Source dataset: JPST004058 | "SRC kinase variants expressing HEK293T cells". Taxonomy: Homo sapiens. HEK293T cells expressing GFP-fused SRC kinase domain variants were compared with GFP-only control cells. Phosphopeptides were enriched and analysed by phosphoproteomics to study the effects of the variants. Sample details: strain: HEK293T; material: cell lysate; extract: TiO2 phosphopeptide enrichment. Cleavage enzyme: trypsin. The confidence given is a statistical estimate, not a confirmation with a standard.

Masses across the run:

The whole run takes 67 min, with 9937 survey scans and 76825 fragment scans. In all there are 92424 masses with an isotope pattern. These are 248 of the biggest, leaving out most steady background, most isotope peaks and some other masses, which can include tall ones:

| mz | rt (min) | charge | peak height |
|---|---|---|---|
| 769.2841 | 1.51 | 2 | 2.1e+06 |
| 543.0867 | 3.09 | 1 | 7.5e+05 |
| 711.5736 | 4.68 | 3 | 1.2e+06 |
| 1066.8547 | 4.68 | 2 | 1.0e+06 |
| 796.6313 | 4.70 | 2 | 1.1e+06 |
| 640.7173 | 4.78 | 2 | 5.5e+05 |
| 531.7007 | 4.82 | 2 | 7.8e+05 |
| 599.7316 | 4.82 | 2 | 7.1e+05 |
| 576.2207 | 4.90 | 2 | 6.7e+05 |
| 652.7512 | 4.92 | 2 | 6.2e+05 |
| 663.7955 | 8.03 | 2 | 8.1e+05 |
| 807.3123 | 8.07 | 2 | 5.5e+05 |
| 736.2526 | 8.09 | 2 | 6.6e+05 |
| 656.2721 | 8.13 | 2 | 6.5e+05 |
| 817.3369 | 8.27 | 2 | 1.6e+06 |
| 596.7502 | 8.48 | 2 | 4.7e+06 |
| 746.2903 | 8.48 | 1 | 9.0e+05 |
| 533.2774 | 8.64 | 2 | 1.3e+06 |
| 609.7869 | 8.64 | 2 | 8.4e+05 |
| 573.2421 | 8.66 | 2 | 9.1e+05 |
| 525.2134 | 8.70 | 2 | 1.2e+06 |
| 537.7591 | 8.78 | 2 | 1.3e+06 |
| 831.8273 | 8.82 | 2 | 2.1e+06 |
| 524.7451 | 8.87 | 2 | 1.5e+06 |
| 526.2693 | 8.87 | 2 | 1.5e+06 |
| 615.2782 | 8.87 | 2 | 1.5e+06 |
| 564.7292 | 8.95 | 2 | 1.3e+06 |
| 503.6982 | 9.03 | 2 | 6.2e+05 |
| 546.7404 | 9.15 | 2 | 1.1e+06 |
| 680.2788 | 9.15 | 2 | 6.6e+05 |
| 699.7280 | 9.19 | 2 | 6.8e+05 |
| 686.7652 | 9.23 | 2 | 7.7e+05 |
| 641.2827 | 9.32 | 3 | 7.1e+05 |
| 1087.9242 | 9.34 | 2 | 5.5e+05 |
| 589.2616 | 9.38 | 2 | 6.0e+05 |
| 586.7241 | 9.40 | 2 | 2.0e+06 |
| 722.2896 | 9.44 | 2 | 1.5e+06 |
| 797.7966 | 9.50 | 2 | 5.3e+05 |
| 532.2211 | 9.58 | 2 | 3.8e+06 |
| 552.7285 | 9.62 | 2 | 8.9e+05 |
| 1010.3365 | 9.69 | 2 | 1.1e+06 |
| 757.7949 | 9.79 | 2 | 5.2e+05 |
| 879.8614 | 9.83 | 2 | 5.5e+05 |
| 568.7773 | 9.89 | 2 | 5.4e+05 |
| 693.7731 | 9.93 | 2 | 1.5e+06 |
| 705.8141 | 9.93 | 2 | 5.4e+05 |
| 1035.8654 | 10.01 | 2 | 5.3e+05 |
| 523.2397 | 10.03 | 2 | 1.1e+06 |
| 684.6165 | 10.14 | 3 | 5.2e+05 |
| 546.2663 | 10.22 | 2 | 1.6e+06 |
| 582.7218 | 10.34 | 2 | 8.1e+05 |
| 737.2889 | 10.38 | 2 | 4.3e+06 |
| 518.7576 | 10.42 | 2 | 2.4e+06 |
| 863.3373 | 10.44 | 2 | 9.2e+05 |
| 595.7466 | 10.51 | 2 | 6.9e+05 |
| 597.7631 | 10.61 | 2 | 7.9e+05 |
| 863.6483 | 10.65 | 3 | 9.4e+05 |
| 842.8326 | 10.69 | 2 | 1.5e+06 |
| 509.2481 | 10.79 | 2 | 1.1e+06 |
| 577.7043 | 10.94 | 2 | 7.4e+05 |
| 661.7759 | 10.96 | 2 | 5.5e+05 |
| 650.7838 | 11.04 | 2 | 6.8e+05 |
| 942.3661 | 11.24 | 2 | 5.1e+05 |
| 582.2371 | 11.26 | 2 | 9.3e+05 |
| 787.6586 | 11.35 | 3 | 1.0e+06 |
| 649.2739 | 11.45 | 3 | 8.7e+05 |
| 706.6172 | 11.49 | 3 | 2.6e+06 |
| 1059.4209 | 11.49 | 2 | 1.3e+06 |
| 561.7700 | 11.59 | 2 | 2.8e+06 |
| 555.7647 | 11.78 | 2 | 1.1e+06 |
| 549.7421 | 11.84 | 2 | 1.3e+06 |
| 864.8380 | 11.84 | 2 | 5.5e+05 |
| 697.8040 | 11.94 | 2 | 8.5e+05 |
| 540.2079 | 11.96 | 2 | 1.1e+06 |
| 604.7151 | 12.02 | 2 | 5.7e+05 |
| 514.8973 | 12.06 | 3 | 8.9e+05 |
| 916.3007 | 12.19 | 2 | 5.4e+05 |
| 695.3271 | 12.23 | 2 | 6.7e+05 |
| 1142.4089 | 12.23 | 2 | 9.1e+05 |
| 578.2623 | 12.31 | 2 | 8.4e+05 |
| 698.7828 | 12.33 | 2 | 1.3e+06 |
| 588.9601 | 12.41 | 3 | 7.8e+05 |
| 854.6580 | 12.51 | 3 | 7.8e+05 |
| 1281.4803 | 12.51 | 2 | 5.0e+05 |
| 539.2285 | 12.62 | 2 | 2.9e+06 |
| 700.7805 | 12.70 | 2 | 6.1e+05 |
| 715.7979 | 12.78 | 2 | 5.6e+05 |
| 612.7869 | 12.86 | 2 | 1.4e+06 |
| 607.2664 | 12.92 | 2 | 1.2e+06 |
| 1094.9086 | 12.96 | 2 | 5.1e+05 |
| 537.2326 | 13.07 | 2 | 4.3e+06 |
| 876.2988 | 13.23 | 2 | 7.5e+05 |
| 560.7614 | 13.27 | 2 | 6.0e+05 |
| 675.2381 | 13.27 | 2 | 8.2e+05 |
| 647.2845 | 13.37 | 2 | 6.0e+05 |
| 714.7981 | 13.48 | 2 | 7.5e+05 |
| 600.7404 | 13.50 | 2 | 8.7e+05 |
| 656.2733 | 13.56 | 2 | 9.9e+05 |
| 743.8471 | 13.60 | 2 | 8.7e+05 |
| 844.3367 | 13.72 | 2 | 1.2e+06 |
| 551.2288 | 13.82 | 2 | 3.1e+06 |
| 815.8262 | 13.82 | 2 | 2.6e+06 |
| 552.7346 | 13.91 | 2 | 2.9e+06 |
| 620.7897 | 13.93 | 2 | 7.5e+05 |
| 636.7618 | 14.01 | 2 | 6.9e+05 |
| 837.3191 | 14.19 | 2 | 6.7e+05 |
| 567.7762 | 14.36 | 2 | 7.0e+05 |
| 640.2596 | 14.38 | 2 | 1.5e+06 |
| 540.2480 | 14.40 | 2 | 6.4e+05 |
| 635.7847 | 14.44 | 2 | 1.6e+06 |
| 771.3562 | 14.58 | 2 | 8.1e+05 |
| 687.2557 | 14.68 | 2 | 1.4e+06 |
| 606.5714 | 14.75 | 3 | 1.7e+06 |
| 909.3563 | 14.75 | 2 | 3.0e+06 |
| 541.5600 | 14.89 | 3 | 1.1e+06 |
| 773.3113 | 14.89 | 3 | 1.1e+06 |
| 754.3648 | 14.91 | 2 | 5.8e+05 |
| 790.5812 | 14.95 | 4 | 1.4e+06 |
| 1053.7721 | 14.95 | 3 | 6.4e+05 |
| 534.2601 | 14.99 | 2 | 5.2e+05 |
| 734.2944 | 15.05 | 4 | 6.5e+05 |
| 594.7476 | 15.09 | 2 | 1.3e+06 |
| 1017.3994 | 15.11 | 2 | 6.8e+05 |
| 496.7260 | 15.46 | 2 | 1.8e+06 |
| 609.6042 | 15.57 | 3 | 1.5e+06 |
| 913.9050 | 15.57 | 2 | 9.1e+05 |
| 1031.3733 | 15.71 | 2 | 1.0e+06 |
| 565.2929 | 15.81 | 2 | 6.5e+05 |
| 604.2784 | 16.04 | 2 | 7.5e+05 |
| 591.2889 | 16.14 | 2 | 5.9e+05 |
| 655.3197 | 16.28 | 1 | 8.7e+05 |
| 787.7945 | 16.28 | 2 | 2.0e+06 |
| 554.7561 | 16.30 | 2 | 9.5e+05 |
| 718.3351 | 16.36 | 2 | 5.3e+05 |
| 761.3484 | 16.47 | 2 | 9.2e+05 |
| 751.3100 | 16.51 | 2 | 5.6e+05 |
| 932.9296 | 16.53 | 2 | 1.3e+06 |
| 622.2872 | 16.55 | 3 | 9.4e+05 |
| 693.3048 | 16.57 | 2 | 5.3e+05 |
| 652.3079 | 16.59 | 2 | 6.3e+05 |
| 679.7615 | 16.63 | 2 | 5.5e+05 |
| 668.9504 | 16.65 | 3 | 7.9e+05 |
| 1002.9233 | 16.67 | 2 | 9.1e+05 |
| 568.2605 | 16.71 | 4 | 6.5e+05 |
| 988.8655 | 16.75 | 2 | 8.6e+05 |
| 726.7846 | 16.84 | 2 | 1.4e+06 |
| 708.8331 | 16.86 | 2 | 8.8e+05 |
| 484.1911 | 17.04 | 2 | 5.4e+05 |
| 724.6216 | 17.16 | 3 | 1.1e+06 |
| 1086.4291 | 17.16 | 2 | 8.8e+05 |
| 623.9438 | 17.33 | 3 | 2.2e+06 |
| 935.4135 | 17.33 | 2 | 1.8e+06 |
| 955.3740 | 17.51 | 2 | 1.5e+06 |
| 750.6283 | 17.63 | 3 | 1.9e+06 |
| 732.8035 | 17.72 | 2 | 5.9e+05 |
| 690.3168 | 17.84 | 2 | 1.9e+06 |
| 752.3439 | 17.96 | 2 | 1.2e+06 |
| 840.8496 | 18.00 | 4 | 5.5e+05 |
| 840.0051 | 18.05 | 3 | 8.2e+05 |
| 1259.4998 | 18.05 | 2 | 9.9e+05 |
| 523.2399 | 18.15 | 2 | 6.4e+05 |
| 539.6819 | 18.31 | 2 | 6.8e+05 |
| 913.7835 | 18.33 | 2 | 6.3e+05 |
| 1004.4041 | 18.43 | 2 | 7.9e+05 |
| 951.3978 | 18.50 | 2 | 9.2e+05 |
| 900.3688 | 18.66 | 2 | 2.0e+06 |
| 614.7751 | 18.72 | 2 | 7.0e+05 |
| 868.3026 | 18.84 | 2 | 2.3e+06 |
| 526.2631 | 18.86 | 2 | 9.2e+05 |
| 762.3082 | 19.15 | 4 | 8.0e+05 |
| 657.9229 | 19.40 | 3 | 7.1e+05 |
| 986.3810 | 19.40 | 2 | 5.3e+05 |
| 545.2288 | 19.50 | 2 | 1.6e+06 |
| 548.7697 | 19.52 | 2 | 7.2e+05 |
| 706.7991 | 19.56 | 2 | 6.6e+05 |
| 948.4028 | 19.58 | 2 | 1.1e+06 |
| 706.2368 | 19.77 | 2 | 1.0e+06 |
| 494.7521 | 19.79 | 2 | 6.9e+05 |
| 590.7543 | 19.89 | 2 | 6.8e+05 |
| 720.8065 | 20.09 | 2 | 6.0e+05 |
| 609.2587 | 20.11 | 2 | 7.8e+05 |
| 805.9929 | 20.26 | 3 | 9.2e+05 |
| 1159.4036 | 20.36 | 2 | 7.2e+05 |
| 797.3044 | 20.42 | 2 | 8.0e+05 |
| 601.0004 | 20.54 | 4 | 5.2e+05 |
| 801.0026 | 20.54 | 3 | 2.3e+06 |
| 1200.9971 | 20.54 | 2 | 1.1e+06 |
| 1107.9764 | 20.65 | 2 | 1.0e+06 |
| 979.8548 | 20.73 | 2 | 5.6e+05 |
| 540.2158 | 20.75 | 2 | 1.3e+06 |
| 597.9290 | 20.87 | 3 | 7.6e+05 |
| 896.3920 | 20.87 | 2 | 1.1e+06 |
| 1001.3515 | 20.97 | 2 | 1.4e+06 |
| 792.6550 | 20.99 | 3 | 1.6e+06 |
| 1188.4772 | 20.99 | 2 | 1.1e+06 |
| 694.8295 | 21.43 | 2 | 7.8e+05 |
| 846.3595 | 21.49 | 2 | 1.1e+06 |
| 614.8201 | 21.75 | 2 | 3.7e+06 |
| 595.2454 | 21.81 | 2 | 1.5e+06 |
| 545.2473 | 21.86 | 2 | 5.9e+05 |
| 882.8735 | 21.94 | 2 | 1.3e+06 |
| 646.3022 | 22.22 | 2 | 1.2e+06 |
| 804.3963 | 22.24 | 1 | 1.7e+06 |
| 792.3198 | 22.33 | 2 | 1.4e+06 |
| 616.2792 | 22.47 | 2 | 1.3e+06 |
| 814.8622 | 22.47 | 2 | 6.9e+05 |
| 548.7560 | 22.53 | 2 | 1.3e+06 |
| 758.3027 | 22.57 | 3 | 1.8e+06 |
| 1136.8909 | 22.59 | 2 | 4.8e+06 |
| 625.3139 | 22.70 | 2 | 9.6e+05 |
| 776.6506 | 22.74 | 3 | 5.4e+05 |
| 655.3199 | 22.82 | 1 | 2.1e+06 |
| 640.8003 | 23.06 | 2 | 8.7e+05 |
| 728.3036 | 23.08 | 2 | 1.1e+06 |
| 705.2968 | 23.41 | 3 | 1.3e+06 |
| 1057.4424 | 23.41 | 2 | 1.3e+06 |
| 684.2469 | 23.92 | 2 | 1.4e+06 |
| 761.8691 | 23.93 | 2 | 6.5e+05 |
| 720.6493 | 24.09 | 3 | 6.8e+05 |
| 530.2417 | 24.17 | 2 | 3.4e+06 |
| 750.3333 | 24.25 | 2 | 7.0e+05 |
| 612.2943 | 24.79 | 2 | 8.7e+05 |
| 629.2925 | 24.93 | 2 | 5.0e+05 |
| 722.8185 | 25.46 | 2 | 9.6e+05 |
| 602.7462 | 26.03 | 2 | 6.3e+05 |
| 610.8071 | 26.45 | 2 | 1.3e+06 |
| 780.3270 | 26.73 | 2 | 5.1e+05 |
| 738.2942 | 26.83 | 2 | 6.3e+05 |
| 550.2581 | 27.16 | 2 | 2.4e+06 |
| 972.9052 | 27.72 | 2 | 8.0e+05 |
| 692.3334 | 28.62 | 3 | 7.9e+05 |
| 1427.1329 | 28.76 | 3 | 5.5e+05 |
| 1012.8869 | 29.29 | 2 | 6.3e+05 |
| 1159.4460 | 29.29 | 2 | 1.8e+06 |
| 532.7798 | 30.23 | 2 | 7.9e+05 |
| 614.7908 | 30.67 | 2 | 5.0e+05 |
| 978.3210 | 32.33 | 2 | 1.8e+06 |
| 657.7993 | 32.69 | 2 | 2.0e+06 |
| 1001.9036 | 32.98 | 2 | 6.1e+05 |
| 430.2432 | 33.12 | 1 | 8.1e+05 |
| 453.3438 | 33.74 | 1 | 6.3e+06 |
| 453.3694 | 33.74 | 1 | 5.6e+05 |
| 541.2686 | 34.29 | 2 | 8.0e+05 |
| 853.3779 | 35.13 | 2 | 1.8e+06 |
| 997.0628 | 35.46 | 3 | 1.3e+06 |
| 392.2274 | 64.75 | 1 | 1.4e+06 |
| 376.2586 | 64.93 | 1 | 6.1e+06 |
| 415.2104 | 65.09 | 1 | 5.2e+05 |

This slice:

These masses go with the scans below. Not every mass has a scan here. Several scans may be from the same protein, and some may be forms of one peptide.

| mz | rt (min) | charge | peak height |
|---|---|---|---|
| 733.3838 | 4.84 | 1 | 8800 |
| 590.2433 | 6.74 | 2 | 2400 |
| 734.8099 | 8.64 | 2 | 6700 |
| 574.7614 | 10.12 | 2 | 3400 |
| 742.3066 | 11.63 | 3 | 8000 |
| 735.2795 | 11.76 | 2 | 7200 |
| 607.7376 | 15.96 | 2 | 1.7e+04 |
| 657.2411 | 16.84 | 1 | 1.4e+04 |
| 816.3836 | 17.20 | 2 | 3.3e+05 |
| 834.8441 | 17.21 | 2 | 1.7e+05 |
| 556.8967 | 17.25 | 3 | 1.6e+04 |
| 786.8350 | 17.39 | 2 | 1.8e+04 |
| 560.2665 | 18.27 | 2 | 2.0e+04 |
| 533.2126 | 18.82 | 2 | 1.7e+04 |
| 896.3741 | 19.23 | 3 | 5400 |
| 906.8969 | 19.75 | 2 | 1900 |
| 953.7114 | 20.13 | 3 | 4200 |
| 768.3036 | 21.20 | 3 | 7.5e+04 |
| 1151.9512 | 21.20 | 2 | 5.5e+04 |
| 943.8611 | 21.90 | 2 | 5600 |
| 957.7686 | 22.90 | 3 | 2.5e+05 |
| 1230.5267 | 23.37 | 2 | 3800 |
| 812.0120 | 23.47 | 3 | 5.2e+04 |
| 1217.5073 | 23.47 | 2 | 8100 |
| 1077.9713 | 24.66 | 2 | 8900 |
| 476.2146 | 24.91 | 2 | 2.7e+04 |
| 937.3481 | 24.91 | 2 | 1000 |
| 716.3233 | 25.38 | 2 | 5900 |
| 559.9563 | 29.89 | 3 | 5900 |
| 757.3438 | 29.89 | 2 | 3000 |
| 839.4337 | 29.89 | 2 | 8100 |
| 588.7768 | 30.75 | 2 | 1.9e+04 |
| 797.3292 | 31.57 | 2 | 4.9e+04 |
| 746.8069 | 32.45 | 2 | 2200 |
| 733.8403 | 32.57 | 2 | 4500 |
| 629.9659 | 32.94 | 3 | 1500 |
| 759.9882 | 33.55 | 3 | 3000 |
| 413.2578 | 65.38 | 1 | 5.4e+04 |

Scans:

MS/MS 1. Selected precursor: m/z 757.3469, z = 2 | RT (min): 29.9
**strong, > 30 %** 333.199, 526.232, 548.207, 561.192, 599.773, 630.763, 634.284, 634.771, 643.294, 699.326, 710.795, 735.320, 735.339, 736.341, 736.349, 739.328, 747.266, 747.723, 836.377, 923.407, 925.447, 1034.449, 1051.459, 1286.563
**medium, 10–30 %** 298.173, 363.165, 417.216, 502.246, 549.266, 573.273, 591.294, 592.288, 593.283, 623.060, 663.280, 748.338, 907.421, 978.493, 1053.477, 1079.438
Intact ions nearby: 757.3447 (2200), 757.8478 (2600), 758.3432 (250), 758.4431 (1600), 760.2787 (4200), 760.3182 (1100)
Assigned peaks:
333.199: y2
363.165: int(SFQ)
526.232: y9²⁺
549.266: y4
573.273: b5-H2O
599.773: y10²⁺
634.284: y11-H2O²⁺
634.771: y11-NH3²⁺
643.294: y11²⁺
735.339: y6
748.338: precursor-H2O²⁺
836.377: b8
923.407: y8
1034.449: b10-H2O
1051.459: y9
Putative peptide: EVSFQSTGESEWK, probability 99%

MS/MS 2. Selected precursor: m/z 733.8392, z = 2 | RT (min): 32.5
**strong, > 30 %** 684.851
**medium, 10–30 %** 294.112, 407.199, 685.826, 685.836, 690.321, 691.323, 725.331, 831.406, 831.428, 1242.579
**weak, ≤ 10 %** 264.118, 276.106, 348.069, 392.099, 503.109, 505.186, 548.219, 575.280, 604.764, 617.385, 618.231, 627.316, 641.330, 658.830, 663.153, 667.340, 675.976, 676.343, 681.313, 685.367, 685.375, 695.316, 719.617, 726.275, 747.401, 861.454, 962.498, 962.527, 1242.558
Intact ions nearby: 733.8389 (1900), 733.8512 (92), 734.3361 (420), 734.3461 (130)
Assigned peaks:
392.099: b3
407.199: b4-H3PO4
505.186: b4
641.330: y12-H3PO4²⁺
681.313: y12-H2O²⁺
684.851: precursor-H3PO4²⁺
690.321: y12²⁺
725.331: precursor-NH3²⁺
747.401: y7
861.454: y8
962.498: y9
1242.579: y11
Putative peptide: SHS[+79.9663]ITNMEIGGLK, probability 90% or S[+79.9663]HSITNMEIGGLK, probability 5%

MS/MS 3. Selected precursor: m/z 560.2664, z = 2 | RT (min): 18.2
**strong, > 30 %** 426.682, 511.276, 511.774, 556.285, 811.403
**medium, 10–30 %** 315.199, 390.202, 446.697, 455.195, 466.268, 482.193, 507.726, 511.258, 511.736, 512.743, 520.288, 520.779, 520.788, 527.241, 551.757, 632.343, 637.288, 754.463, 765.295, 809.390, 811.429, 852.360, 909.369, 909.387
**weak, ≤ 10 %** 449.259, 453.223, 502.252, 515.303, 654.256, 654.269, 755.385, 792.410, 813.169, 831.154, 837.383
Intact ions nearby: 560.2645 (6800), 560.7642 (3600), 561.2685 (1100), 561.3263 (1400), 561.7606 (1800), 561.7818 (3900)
Assigned peaks:
390.202: y3
426.682: y7²⁺
455.195: y8²⁺
466.268: b5
511.276: precursor-H3PO4²⁺
511.736: y9²⁺
551.757: precursor-NH3²⁺
556.285: y5-H3PO4
632.343: b7-H3PO4
654.256: y5
811.403: y8-H3PO4
852.360: y7
909.387: y8
Putative peptide: PLGPTPS[+79.9663]QSR, probability 55% or PLGPTPSQS[+79.9663]R, probability 40%

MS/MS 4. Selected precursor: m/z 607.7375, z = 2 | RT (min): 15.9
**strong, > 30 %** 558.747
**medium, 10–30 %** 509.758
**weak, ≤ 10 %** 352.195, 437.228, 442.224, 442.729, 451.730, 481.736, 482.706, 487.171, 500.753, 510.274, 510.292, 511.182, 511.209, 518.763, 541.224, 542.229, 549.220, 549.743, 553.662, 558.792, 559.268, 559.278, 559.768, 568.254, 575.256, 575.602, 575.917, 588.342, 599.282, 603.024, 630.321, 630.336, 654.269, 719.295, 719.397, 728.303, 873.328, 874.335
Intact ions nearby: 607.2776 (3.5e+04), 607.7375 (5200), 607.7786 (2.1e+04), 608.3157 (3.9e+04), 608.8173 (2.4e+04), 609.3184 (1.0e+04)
Assigned peaks:
487.171: b3
558.747: precursor-H3PO4²⁺
630.321: y6-H3PO4
728.303: y6
873.328: b7-H3PO4
Putative peptide: YRS[+79.9663]PYS[+79.9663]GPK, probability 35% or Y[+79.9663]RSPYS[+79.9663]GPK, probability 30% or YRS[+79.9663]PY[+79.9663]SGPK, probability 25%

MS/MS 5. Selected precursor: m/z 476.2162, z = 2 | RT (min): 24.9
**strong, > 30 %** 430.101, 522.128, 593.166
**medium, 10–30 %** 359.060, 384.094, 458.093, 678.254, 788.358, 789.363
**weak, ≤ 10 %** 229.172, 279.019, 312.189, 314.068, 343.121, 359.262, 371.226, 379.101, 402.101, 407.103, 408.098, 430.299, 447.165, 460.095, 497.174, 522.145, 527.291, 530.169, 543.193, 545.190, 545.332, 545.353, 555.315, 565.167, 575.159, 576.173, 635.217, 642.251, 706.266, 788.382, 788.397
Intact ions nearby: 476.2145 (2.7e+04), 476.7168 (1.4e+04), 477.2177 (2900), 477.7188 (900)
Assigned peaks:
359.262: y3
379.101: a2
407.103: b2
430.101: int(Y[+79.9663]DA)
430.299: y4
522.128: b3
545.332: y5
565.167: a4
575.159: b4-H2O
593.166: b4
788.358: y6
Putative peptide: YY[+79.9663]DALVK, probability 90%

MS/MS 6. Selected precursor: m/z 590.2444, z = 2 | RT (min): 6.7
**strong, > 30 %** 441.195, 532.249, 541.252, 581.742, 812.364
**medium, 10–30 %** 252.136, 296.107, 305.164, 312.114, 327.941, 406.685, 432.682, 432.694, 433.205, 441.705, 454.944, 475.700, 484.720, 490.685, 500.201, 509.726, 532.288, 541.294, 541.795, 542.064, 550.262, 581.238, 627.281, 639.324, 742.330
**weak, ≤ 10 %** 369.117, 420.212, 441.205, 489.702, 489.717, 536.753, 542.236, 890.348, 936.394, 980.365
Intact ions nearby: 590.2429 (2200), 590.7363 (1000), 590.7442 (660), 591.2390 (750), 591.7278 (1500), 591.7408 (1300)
Assigned peaks:
406.685: y7²⁺
433.205: y3
441.195: y8-H3PO4²⁺
484.720: y9-H3PO4²⁺
541.252: precursor-H3PO4²⁺
581.238: precursor-H2O²⁺
627.281: y5
812.364: y7
Putative peptide: LSS[+79.9663]ANGHEER, probability 98%

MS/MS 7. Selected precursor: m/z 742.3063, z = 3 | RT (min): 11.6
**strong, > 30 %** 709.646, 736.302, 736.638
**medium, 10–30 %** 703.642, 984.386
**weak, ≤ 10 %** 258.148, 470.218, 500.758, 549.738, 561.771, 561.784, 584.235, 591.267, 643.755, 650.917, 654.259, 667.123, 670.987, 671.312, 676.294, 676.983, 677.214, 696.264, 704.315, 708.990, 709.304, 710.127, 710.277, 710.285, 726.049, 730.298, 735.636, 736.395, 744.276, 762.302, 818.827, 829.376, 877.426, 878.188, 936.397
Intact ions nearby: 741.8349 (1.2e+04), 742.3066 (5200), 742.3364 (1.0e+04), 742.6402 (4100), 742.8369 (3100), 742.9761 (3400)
Assigned peaks:
258.148: b2
709.646: precursor-H3PO4³⁺
710.277: b13²⁺
736.302: precursor-H2O³⁺
736.638: precursor-NH3³⁺
762.302: b15-H3PO4²⁺
877.426: y8
984.386: y18²⁺
Putative peptide: EKPNS[+79.9663]GGTKSDS[+79.9663]ASDSQEIK, probability 15% or EKPNS[+79.9663]GGTKS[+79.9663]DSASDSQEIK, probability 10% or EKPNSGGTKS[+79.9663]DS[+79.9663]ASDSQEIK, probability 10% or something else, probability 65%

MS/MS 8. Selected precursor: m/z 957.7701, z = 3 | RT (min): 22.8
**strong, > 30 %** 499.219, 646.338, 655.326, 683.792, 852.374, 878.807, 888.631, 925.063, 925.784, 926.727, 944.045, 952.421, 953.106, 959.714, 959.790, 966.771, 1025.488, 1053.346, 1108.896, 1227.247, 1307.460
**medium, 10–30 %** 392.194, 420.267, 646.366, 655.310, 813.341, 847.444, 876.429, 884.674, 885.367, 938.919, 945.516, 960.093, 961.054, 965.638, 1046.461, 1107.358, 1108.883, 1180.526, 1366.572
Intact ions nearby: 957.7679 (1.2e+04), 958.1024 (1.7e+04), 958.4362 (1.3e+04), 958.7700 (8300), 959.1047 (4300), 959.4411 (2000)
Assigned peaks: no assignments
Putative peptide: no peptide assigned

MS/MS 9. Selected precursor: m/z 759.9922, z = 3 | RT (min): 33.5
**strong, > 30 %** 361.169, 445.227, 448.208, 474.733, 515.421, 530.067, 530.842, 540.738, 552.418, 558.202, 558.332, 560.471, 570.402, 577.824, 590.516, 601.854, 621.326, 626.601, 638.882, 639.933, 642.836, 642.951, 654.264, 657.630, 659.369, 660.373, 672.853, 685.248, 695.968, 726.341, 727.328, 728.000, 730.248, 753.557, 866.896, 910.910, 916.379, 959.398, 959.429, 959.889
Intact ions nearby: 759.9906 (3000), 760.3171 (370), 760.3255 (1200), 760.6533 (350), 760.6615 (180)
Assigned peaks:
361.169: b4
448.208: b5
727.328: precursor-H3PO4³⁺
866.896: y15-H3PO4²⁺
959.398: y16²⁺
Putative peptide: SSSVSPSSWKS[+79.9663]PPAS[+79.9663]PESWK, probability 30% or SSSVSPSSWKS[+79.9663]PPASPES[+79.9663]WK, probability 10% or SSSVSPSSWKSPPAS[+79.9663]PES[+79.9663]WK, probability 5% or something else, probability 55%

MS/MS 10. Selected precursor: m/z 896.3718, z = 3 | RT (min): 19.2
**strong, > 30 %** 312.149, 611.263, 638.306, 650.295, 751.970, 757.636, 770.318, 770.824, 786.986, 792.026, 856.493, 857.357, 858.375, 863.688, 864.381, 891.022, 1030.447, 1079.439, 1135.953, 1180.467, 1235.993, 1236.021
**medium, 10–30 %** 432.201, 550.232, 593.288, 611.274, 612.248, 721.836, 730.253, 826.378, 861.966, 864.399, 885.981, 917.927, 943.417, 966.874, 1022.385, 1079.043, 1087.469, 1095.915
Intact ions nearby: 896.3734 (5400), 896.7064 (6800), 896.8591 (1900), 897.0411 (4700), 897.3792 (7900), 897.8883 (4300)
Assigned peaks:
312.149: b3-H2O
611.263: b6-NH3
638.306: y10²⁺
770.318: y12²⁺
1135.953: y18²⁺
1236.021: y20²⁺
Putative peptide: DTLSNPQS[+79.9663]PQPS[+79.9663]PYNS[+79.9663]PKPQHK, probability 30% or DTLSNPQS[+79.9663]PQPS[+79.9663]PY[+79.9663]NSPKPQHK, probability 10% or something else, probability 60%

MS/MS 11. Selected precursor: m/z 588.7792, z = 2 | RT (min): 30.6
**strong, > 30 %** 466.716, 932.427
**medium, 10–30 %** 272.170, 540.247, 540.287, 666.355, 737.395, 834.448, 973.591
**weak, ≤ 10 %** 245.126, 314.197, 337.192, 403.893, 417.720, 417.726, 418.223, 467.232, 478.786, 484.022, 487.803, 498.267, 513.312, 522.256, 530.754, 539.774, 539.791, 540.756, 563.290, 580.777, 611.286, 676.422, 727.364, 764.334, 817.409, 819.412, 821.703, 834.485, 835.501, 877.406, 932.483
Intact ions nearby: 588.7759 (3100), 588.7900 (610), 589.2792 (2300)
Assigned peaks:
245.126: b2
272.170: y2
417.726: y8-H3PO4²⁺
466.716: y8²⁺
498.267: y4
539.791: precursor-H3PO4²⁺
540.247: y9²⁺
666.355: y6-H3PO4
737.395: y7-H3PO4
764.334: y6
834.448: y8-H3PO4
932.427: y8
Putative peptide: PFPAVS[+79.9663]PEPR, probability 99%

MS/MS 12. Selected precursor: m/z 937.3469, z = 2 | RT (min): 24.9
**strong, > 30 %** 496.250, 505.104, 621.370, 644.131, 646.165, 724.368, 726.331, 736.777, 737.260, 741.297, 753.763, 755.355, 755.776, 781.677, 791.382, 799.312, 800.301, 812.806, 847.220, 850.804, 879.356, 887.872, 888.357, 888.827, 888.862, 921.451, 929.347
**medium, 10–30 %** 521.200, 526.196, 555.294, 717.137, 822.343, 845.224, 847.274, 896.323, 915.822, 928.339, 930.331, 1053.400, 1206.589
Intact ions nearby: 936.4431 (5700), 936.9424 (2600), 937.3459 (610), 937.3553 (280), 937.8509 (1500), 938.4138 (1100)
Assigned peaks:
496.250: y4
755.776: y13²⁺
888.357: precursor-H3PO4²⁺
888.862: precursor-H3PO4²⁺+i
928.339: precursor-H2O²⁺
Putative peptide: FESC[+57.0215]S[+79.9663]SDEEGGLYEGK, probability 25% or FESC[+57.0215]SS[+79.9663]DEEGGLYEGK, probability 25% or FES[+79.9663]C[+57.0215]SSDEEGGLYEGK, probability 5% or FESC[+57.0215]SSDEEGGLY[+79.9663]EGK, probability 5% or something else, probability 40%

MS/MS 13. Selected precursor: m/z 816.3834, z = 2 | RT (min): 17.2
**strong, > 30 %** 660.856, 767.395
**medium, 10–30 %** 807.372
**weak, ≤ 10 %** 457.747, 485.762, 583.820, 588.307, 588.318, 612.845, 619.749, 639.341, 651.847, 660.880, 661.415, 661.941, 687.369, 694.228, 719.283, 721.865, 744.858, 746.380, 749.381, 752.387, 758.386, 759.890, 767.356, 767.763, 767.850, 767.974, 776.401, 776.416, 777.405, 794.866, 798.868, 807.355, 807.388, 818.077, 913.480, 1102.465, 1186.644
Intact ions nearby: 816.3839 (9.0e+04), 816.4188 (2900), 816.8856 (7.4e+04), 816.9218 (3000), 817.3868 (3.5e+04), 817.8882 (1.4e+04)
Assigned peaks:
583.820: y11²⁺
588.307: y6
651.847: y13-H2O²⁺
660.856: y13²⁺
719.283: b7
767.395: precursor-H3PO4²⁺
807.372: precursor-H2O²⁺
913.480: y9
Putative peptide: GSS[+79.9663]PGPRPVEGTPASR, probability 85% or GS[+79.9663]SPGPRPVEGTPASR, probability 5%

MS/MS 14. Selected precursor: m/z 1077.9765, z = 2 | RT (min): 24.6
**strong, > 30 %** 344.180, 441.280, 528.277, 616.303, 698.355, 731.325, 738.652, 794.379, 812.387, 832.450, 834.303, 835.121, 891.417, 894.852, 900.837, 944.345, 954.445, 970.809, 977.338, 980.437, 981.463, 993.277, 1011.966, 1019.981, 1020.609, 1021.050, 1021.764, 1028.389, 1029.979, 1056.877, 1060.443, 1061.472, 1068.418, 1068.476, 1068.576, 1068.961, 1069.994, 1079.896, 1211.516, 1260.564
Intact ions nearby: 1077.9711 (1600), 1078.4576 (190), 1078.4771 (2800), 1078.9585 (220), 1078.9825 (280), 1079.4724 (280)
Assigned peaks:
528.277: b5
616.303: y6
698.355: b7-H2O
731.325: y7
812.387: b8-H2O
1068.961: precursor-H2O²⁺
Putative peptide: NQVVSSTNGELNT[+79.9663]DDPTAGR, probability 20% or NQVVSST[+79.9663]NGELNTDDPTAGR, probability 15% or NQVVSS[+79.9663]TNGELNTDDPTAGR, probability 10% or NQVVS[+79.9663]STNGELNTDDPTAGR, probability 10% or something else, probability 45%

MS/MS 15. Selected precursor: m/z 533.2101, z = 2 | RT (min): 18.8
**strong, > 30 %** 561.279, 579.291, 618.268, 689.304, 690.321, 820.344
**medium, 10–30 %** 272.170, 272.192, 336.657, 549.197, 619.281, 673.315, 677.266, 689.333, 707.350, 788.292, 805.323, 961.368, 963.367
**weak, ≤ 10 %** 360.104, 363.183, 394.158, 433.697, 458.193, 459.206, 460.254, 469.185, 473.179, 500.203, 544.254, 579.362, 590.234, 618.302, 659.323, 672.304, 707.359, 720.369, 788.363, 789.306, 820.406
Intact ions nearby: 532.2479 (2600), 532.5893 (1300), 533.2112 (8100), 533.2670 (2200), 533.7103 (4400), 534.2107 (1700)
Assigned peaks:
394.158: y6-H2O²⁺
579.291: y5-H3PO4
590.234: y4
677.266: y5
707.350: y6-H3PO4
788.292: y6-NH3
805.323: y6
Putative peptide: EMQSS[+79.9663]FTR, probability 70% or EMQSSFT[+79.9663]R, probability 20%

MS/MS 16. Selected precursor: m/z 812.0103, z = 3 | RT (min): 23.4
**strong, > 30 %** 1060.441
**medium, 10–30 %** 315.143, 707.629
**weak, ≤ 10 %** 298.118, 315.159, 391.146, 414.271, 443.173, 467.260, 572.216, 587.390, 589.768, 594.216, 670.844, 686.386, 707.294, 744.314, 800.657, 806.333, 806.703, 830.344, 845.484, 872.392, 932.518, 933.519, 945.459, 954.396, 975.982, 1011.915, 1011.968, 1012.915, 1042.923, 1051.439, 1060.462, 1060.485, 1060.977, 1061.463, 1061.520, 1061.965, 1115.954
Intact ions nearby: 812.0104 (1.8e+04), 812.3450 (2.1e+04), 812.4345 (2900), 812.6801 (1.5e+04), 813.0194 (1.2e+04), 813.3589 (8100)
Assigned peaks:
298.118: b2-NH3
315.143: b2
587.390: y5
707.294: y18³⁺
707.629: y18³⁺+i
806.333: precursor-NH3³⁺
830.344: y14-H2O²⁺
845.484: y8
932.518: y9
933.519: y9+i
954.396: y16²⁺
1011.915: y17²⁺
1051.439: y18-H2O²⁺
1060.441: y18²⁺
1115.954: y19-NH3²⁺
Putative peptide: WQPDTEEEY[+79.9663]EDSSGNVVNKK, probability 85% or something else, probability 15%

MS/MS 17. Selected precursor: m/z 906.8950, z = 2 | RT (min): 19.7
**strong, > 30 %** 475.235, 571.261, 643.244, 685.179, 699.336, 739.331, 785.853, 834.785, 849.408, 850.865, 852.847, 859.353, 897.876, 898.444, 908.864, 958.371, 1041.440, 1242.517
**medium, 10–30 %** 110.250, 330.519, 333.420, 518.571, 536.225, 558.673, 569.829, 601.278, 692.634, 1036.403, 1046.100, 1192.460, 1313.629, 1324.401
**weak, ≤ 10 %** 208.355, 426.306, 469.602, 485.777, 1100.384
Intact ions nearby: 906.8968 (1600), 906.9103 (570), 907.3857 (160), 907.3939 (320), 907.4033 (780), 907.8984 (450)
Assigned peaks:
475.235: y4
699.336: b7
739.331: b8-NH3
897.876: precursor-H2O²⁺
958.371: y8
1242.517: y11
Putative peptide: GPEVTSQGVQTSS[+79.9663]PAC[+57.0215]K, probability 65% or GPEVTSQGVQTS[+79.9663]SPAC[+57.0215]K, probability 20% or something else, probability 15%

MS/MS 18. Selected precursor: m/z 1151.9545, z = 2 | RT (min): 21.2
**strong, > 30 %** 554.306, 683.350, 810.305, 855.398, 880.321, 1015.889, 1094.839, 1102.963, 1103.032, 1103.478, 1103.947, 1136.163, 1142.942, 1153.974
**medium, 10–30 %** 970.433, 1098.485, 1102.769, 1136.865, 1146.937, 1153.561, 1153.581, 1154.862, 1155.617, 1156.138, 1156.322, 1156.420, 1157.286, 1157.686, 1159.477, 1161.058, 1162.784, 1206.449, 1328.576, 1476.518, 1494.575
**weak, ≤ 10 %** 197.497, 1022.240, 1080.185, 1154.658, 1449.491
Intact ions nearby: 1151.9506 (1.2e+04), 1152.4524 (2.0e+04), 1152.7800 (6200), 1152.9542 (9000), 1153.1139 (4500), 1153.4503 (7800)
Assigned peaks:
554.306: y5
683.350: y6
810.305: b6
855.398: y8
970.433: y9
1098.485: y10
1102.963: precursor-H3PO4²⁺
1142.942: precursor-H2O²⁺
Putative peptide: MREDYDS[+79.9663]VEQDGDEPGPQR, probability 90%

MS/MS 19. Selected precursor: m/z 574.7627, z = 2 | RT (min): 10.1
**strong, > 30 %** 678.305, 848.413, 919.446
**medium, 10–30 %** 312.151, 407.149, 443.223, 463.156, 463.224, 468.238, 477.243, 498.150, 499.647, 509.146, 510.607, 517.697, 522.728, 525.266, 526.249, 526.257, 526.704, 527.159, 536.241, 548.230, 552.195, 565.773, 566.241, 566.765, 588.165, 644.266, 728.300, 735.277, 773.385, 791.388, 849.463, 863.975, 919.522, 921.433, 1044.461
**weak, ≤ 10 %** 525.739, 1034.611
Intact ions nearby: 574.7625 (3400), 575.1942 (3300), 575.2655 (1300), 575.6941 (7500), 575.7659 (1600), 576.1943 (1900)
Assigned peaks:
566.241: precursor-NH3²⁺
678.305: y6
773.385: y7-H2O
791.388: y7
848.413: y8
919.446: y9
Putative peptide: NDAGIDSTNNK, probability 90%

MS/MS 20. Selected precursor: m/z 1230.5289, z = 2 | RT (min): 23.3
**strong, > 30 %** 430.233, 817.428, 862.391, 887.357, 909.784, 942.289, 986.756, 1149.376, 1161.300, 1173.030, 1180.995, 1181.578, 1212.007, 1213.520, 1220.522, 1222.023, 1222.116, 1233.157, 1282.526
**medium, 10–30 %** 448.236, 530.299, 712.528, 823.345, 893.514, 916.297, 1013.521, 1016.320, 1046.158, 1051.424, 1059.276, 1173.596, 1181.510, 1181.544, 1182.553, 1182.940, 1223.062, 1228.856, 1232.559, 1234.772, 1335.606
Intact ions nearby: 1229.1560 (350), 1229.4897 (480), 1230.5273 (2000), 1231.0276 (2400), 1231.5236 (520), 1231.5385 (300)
Assigned peaks:
430.233: b5
1013.521: b11
1051.424: y21²⁺
1181.544: precursor-H3PO4²⁺
1182.553: y13-H3PO4
1222.023: precursor-NH3²⁺
Putative peptide: ALSSAVQASPTS[+79.9663]PGGSPSS[+79.9663]PSSGQR, probability 10% or ALSSAVQASPTS[+79.9663]PGGS[+79.9663]PSSPSSGQR, probability 5% or ALSSAVQASPTS[+79.9663]PGGSPSSPS[+79.9663]SGQR, probability 5% or ALSSAVQASPTS[+79.9663]PGGSPSSPSS[+79.9663]GQR, probability 5% or something else, probability 75%

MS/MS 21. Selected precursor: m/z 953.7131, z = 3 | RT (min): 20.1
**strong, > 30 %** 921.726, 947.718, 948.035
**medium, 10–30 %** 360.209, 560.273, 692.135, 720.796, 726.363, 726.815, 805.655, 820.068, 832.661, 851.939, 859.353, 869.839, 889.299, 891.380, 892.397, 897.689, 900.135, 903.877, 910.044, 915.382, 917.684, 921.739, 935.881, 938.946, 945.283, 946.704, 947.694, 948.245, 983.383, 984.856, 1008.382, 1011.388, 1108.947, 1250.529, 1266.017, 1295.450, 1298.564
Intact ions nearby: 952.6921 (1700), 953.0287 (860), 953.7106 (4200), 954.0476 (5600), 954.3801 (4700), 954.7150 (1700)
Assigned peaks:
947.694: precursor-H2O³⁺
948.035: precursor-NH3³⁺
983.383: y17-NH3²⁺
1266.017: y23-H3PO4²⁺
Putative peptide: ETDSLSDEVTHNSNQNNSNC[+57.0215]SS[+79.9663]PSR, probability 40% or ETDSLSDEVTHNSNQNNSNC[+57.0215]S[+79.9663]SPSR, probability 10% or ETDSLSDEVTHNSNQNNSNC[+57.0215]SSPS[+79.9663]R, probability 5% or SSSSSSSSSSSSSSS[+79.9663]SSSSSSSSSSDGRKK, probability 5% or something else, probability 40%

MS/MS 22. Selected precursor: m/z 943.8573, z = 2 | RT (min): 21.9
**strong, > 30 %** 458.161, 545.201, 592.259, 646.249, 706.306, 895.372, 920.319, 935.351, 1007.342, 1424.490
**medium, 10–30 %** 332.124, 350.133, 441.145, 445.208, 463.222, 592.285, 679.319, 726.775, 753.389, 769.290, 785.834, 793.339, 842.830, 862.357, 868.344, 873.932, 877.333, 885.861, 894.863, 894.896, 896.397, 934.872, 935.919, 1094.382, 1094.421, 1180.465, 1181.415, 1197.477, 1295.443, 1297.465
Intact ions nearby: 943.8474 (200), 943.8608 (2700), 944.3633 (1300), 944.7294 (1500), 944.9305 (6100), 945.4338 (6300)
Assigned peaks:
332.124: b3-H2O
350.133: b3
441.145: y4-NH3
445.208: b4-H2O
458.161: y4
463.222: b4
545.201: y5
592.259: b5
646.249: y6
706.306: b6
769.290: y14²⁺
793.339: b7
842.830: y15²⁺
862.357: b8-H2O
877.333: y16-H2O²⁺
894.863: precursor-H3PO4²⁺
895.372: precursor-H3PO4²⁺+i
920.319: y8
934.872: precursor-H2O²⁺
935.351: precursor-NH3²⁺
1007.342: y9
1094.382: y10
1181.415: y11
1197.477: y12-H3PO4
1295.443: y12
1424.490: y13
Putative peptide: DSFIENSSSNC[+57.0215]TSGSS[+79.9663]K, probability 40% or DSFIENSSSNC[+57.0215]TSGS[+79.9663]SK, probability 40% or DSFIENSSSNC[+57.0215]TS[+79.9663]GSSK, probability 15%

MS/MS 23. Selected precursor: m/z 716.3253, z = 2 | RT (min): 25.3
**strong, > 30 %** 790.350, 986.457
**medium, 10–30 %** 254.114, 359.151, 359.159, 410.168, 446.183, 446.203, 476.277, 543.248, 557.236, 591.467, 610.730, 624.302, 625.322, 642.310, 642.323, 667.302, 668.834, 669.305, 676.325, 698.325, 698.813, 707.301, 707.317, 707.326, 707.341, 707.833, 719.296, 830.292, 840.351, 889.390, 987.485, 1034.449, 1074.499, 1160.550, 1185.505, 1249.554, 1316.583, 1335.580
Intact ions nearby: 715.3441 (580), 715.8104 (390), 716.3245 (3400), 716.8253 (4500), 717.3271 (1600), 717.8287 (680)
Assigned peaks:
254.114: b3-H2O
359.159: b4
446.183: b5
476.277: y4
543.248: b6
624.302: b7-H2O
642.310: b7
707.317: precursor-H2O²⁺
719.296: y5
790.350: y6
889.390: y7
986.457: y8
1316.583: y12-H2O
Putative peptide: PSSSSPVAY[+79.9663]VETK, probability 90%

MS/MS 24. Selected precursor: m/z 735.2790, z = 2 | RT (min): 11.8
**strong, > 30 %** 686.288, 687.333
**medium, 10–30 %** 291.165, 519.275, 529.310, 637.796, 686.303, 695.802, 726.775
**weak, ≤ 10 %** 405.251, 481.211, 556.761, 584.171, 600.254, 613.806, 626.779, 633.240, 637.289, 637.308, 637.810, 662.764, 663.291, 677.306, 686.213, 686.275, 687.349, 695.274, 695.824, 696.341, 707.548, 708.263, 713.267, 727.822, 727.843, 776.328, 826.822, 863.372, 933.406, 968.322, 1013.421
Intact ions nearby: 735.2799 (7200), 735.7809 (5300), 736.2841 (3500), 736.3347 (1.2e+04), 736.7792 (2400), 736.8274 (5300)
Assigned peaks:
291.165: y3
519.275: y5
686.288: precursor-H3PO4²⁺
726.775: precursor-NH3²⁺
933.406: y9-H3PO4
968.322: b8-H3PO4
Putative peptide: T[+79.9663]EKS[+79.9663]SEEDLSGK, probability 45% or T[+79.9663]EKSS[+79.9663]EEDLSGK, probability 30% or TEKS[+79.9663]S[+79.9663]EEDLSGK, probability 15%

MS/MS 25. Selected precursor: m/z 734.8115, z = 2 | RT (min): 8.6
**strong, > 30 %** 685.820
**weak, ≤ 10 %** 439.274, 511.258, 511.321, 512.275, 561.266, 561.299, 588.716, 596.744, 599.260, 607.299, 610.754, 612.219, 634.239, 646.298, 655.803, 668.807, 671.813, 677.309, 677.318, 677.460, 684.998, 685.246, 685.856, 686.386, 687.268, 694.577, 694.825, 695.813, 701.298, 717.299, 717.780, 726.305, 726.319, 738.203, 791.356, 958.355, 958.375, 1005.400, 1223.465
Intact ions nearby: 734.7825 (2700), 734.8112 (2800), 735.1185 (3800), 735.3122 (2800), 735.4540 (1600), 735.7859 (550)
Assigned peaks:
511.258: b4
685.820: precursor-H3PO4²⁺
726.305: precursor-NH3²⁺
791.356: y7
958.355: y8
1223.465: b10
Putative peptide: [-17.0265]-QRKDS[+79.9663]ASEEEAR, probability 80% or [-17.0265]-QRKDSAS[+79.9663]EEEAR, probability 10%

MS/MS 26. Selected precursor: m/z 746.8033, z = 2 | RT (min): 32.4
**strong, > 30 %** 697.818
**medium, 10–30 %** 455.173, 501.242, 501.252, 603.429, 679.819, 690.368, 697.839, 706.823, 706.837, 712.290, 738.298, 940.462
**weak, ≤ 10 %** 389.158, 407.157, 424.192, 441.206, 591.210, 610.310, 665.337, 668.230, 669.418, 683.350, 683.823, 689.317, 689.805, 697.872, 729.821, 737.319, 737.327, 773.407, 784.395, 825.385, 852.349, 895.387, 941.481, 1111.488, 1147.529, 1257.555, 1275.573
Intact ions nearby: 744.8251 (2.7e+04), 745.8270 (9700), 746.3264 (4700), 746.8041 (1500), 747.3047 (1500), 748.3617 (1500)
Assigned peaks:
455.173: b4
501.242: y4
668.230: y5
683.350: y6-H3PO4
697.818: precursor-H3PO4²⁺
712.290: b6
738.298: precursor-NH3²⁺
825.385: b7
852.349: y7
940.462: y8-H3PO4
1257.555: y11-H3PO4
Putative peptide: HGEMWAIS[+79.9663]PNDR, probability 99%

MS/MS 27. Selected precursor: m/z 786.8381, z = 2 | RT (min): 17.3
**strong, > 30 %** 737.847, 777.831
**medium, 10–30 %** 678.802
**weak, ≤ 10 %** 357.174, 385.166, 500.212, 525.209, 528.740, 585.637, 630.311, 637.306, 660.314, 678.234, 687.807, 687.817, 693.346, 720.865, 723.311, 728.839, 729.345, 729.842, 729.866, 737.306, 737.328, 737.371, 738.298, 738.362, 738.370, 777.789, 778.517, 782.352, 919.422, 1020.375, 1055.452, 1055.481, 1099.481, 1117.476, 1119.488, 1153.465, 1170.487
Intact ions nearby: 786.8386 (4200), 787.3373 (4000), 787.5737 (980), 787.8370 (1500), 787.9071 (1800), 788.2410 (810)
Assigned peaks:
385.166: b4-H2O
525.209: y4
678.234: b6
678.802: y11²⁺
737.847: precursor-H3PO4²⁺
777.831: precursor-H2O²⁺
782.352: y6
919.422: b8
1055.452: y8
1117.476: b10-H3PO4
1153.465: y9-NH3
1170.487: y9
Putative peptide: ESSVDC[+57.0215]LKES[+79.9663]PNK, probability 99%

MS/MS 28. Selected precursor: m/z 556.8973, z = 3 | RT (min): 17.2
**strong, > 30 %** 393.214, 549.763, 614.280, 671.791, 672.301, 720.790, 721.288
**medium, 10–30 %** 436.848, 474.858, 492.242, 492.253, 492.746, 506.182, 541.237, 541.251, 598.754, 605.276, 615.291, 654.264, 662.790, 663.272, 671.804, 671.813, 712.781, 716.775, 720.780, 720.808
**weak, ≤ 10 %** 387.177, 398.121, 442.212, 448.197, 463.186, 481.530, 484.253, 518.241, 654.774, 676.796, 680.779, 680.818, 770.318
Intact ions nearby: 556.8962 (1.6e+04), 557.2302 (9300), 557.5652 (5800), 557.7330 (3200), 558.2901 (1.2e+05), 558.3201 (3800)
Assigned peaks:
393.214: y6²⁺
492.253: y8-H3PO4²⁺
541.237: y8²⁺
549.763: y9-H3PO4²⁺
598.754: y9²⁺
614.280: y10-H3PO4²⁺
654.264: y10-H2O²⁺
663.272: y10²⁺
671.791: y11-H3PO4²⁺
720.790: y11²⁺
721.288: y11²⁺+i
770.318: y12²⁺
Putative peptide: EVDEDS[+79.9663]EPEREVR, probability 99%

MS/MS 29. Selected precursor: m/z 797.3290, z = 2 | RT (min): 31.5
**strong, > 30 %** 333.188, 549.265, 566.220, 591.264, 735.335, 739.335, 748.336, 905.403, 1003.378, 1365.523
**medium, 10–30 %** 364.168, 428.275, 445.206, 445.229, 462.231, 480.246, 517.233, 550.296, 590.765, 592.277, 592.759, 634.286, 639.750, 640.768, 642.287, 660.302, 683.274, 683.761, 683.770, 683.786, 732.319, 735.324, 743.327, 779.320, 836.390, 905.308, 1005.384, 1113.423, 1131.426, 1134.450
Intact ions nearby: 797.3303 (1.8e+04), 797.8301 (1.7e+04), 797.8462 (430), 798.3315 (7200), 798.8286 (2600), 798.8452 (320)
Compared with scan 1, this peptide measures about 79.96 Da heavier. Shared peaks include scan 1's y4 and y6. Shifted by that mass, divided by the ion's charge: scan 1's y8 to 1003.378, y9 to 1131.426, y9²⁺ to 566.220, y10²⁺ to 639.750, y11²⁺ to 683.274.
Assigned peaks:
333.188: y2
445.206: b4-H2O
462.231: y3
517.233: y9-H3PO4²⁺
549.265: y4
566.220: y9²⁺
590.765: y10-H3PO4²⁺
591.264: b5
634.286: y11-H3PO4²⁺
639.750: y10²⁺
660.302: b6-H2O
683.274: y11²⁺
683.770: y11²⁺+i
735.335: y6
748.336: precursor-H3PO4²⁺
905.403: y8-H3PO4
1003.378: y8
1113.423: y9-H2O
1131.426: y9
1365.523: y11
Putative peptide: EVSFQST[+79.9663]GESEWK, probability 70% or EVSFQS[+79.9663]TGESEWK, probability 30%

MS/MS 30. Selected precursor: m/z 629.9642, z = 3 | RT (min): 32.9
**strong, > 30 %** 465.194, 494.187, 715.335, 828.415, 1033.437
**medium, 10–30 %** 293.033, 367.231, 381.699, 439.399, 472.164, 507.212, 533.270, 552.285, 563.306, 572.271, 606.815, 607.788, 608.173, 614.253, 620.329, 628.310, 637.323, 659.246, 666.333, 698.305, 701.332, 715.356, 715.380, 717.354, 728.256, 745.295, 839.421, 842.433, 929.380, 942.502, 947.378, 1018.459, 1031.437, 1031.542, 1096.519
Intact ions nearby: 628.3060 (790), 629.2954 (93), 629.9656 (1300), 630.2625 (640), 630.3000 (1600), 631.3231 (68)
Assigned peaks:
563.306: y10²⁺
606.815: y11²⁺
628.310: y5
659.246: b6-NH3
698.305: y6-NH3
715.335: y6
745.295: b7-H2O
828.415: y7
929.380: b9-H2O
947.378: b9
Putative peptide: PNS[+79.9663]PSISPSILSNTEHK, probability 55% or PNSPS[+79.9663]ISPSILSNTEHK, probability 20% or something else, probability 25%

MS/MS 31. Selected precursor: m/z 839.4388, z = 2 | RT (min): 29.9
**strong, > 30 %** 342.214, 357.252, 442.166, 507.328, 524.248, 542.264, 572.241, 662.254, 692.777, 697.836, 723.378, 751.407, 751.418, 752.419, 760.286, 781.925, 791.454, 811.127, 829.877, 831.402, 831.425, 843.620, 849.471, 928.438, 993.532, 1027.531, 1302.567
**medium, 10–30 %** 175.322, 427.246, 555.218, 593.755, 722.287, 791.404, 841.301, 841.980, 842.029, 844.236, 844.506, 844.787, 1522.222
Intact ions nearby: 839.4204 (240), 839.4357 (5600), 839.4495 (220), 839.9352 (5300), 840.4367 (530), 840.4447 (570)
Assigned peaks:
357.252: y3
524.248: y4
555.218: b5-NH3
572.241: b5
723.378: y12-NH3²⁺
751.407: y6
993.532: y8
Putative peptide: TNNNQILEVKS[+79.9663]PIK, probability 90%

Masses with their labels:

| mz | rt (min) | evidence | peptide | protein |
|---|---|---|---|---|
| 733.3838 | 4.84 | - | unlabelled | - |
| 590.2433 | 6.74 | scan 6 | LSS[+79.9663]ANGHEER | RBM39 |
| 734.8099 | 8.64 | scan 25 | [-17.0265]-QRKDS[+79.9663]ASEEEAR (site uncertain) | LYAR |
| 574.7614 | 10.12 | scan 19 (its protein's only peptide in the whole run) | NDAGIDSTNNK | POC5 (rests on one peptide) |
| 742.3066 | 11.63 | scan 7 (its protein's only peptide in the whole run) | EKPNS[+79.9663]GGTKSDS[+79.9663]ASDSQEIK (only a guess) | NMT2, if the peptide is right (rests on one peptide) |
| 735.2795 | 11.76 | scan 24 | T[+79.9663]EKS[+79.9663]SEEDLSGK (site uncertain) | NKTR |
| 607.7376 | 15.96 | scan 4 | YRS[+79.9663]PYS[+79.9663]GPK (site uncertain) | RBM39 |
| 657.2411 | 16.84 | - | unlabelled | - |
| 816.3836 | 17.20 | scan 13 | GSS[+79.9663]PGPRPVEGTPASR (site uncertain) | CHAF1B |
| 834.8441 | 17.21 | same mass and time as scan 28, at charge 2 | EVDEDS[+79.9663]EPEREVR | USP39 |
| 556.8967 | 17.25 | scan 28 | EVDEDS[+79.9663]EPEREVR | USP39 |
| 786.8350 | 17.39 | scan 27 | ESSVDC[+57.0215]LKES[+79.9663]PNK | MYO9A |
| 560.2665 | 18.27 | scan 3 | PLGPTPS[+79.9663]QSR (site uncertain) | SLC12A2 |
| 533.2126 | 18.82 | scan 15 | EMQSS[+79.9663]FTR (site uncertain) | UIMC1 |
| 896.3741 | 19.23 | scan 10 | DTLSNPQS[+79.9663]PQPS[+79.9663]PYNS[+79.9663]PKPQHK (only a guess) | NEDD4L, if the peptide is right |
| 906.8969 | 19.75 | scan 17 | GPEVTSQGVQTSS[+79.9663]PAC[+57.0215]K (site uncertain) | ATXN2 |
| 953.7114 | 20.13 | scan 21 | ETDSLSDEVTHNSNQNNSNC[+57.0215]SS[+79.9663]PSR (only a guess) | ERBIN, if the peptide is right |
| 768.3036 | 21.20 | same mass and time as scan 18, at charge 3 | MREDYDS[+79.9663]VEQDGDEPGPQR | RBM8A |
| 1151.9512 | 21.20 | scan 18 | MREDYDS[+79.9663]VEQDGDEPGPQR | RBM8A |
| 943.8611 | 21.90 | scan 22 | DSFIENSSSNC[+57.0215]TSGSS[+79.9663]K (site uncertain) | ATXN2 |
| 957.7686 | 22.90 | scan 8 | unlabelled | - |
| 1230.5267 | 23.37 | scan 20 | ALSSAVQASPTS[+79.9663]PGGSPSS[+79.9663]PSSGQR (only a guess) | KMT2A, if the peptide is right |
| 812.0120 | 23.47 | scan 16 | WQPDTEEEY[+79.9663]EDSSGNVVNKK | SF3A3 |
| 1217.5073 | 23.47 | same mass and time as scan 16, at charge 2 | WQPDTEEEY[+79.9663]EDSSGNVVNKK | SF3A3 |
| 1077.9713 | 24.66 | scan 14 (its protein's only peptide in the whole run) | NQVVSSTNGELNT[+79.9663]DDPTAGR (only a guess) | CSNK1G3 (or a close relative), if the peptide is right (rests on one peptide) |
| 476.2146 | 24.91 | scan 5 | YY[+79.9663]DALVK | IQGAP2 |
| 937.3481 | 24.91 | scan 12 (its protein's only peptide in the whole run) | FESC[+57.0215]S[+79.9663]SDEEGGLYEGK (only a guess) | RGS12, if the peptide is right (rests on one peptide) |
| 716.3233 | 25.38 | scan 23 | PSSSSPVAY[+79.9663]VETK | USP10 |
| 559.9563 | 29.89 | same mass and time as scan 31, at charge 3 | TNNNQILEVKS[+79.9663]PIK | MLLT3 |
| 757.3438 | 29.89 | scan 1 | EVSFQSTGESEWK | C1QBP |
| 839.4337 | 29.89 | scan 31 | TNNNQILEVKS[+79.9663]PIK | MLLT3 |
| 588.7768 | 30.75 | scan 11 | PFPAVS[+79.9663]PEPR | CHAMP1 |
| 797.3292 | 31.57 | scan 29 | EVSFQST[+79.9663]GESEWK (site uncertain) | C1QBP |
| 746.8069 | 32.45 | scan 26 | HGEMWAIS[+79.9663]PNDR | ERBIN |
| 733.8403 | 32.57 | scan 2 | SHS[+79.9663]ITNMEIGGLK (site uncertain) | ERBIN |
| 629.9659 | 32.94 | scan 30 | PNS[+79.9663]PSISPSILSNTEHK (uncertain) | ATXN2, if the peptide is right |
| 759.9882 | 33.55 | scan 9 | SSSVSPSSWKS[+79.9663]PPAS[+79.9663]PESWK (only a guess) | CHAMP1, if the peptide is right |
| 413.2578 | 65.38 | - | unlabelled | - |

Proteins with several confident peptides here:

- Scans 2 and 26: 2 peptides of Erbin (ERBIN, Q96RT1). These scans cover residues 870-882 and 1053-1064 of its 1412 residues. Scan 21 may belong here too.
- Scans 4 and 6: 2 peptides of RNA-binding protein 39 (RBM39, Q14498). These scans cover residues 22-31 and 95-103 of its 530 residues.
- Scans 17 and 22: 2 peptides of Ataxin-2 (ATXN2, Q99700). These scans cover residues 842-858 and 877-893 of its 1313 residues. Scan 30 may belong here too.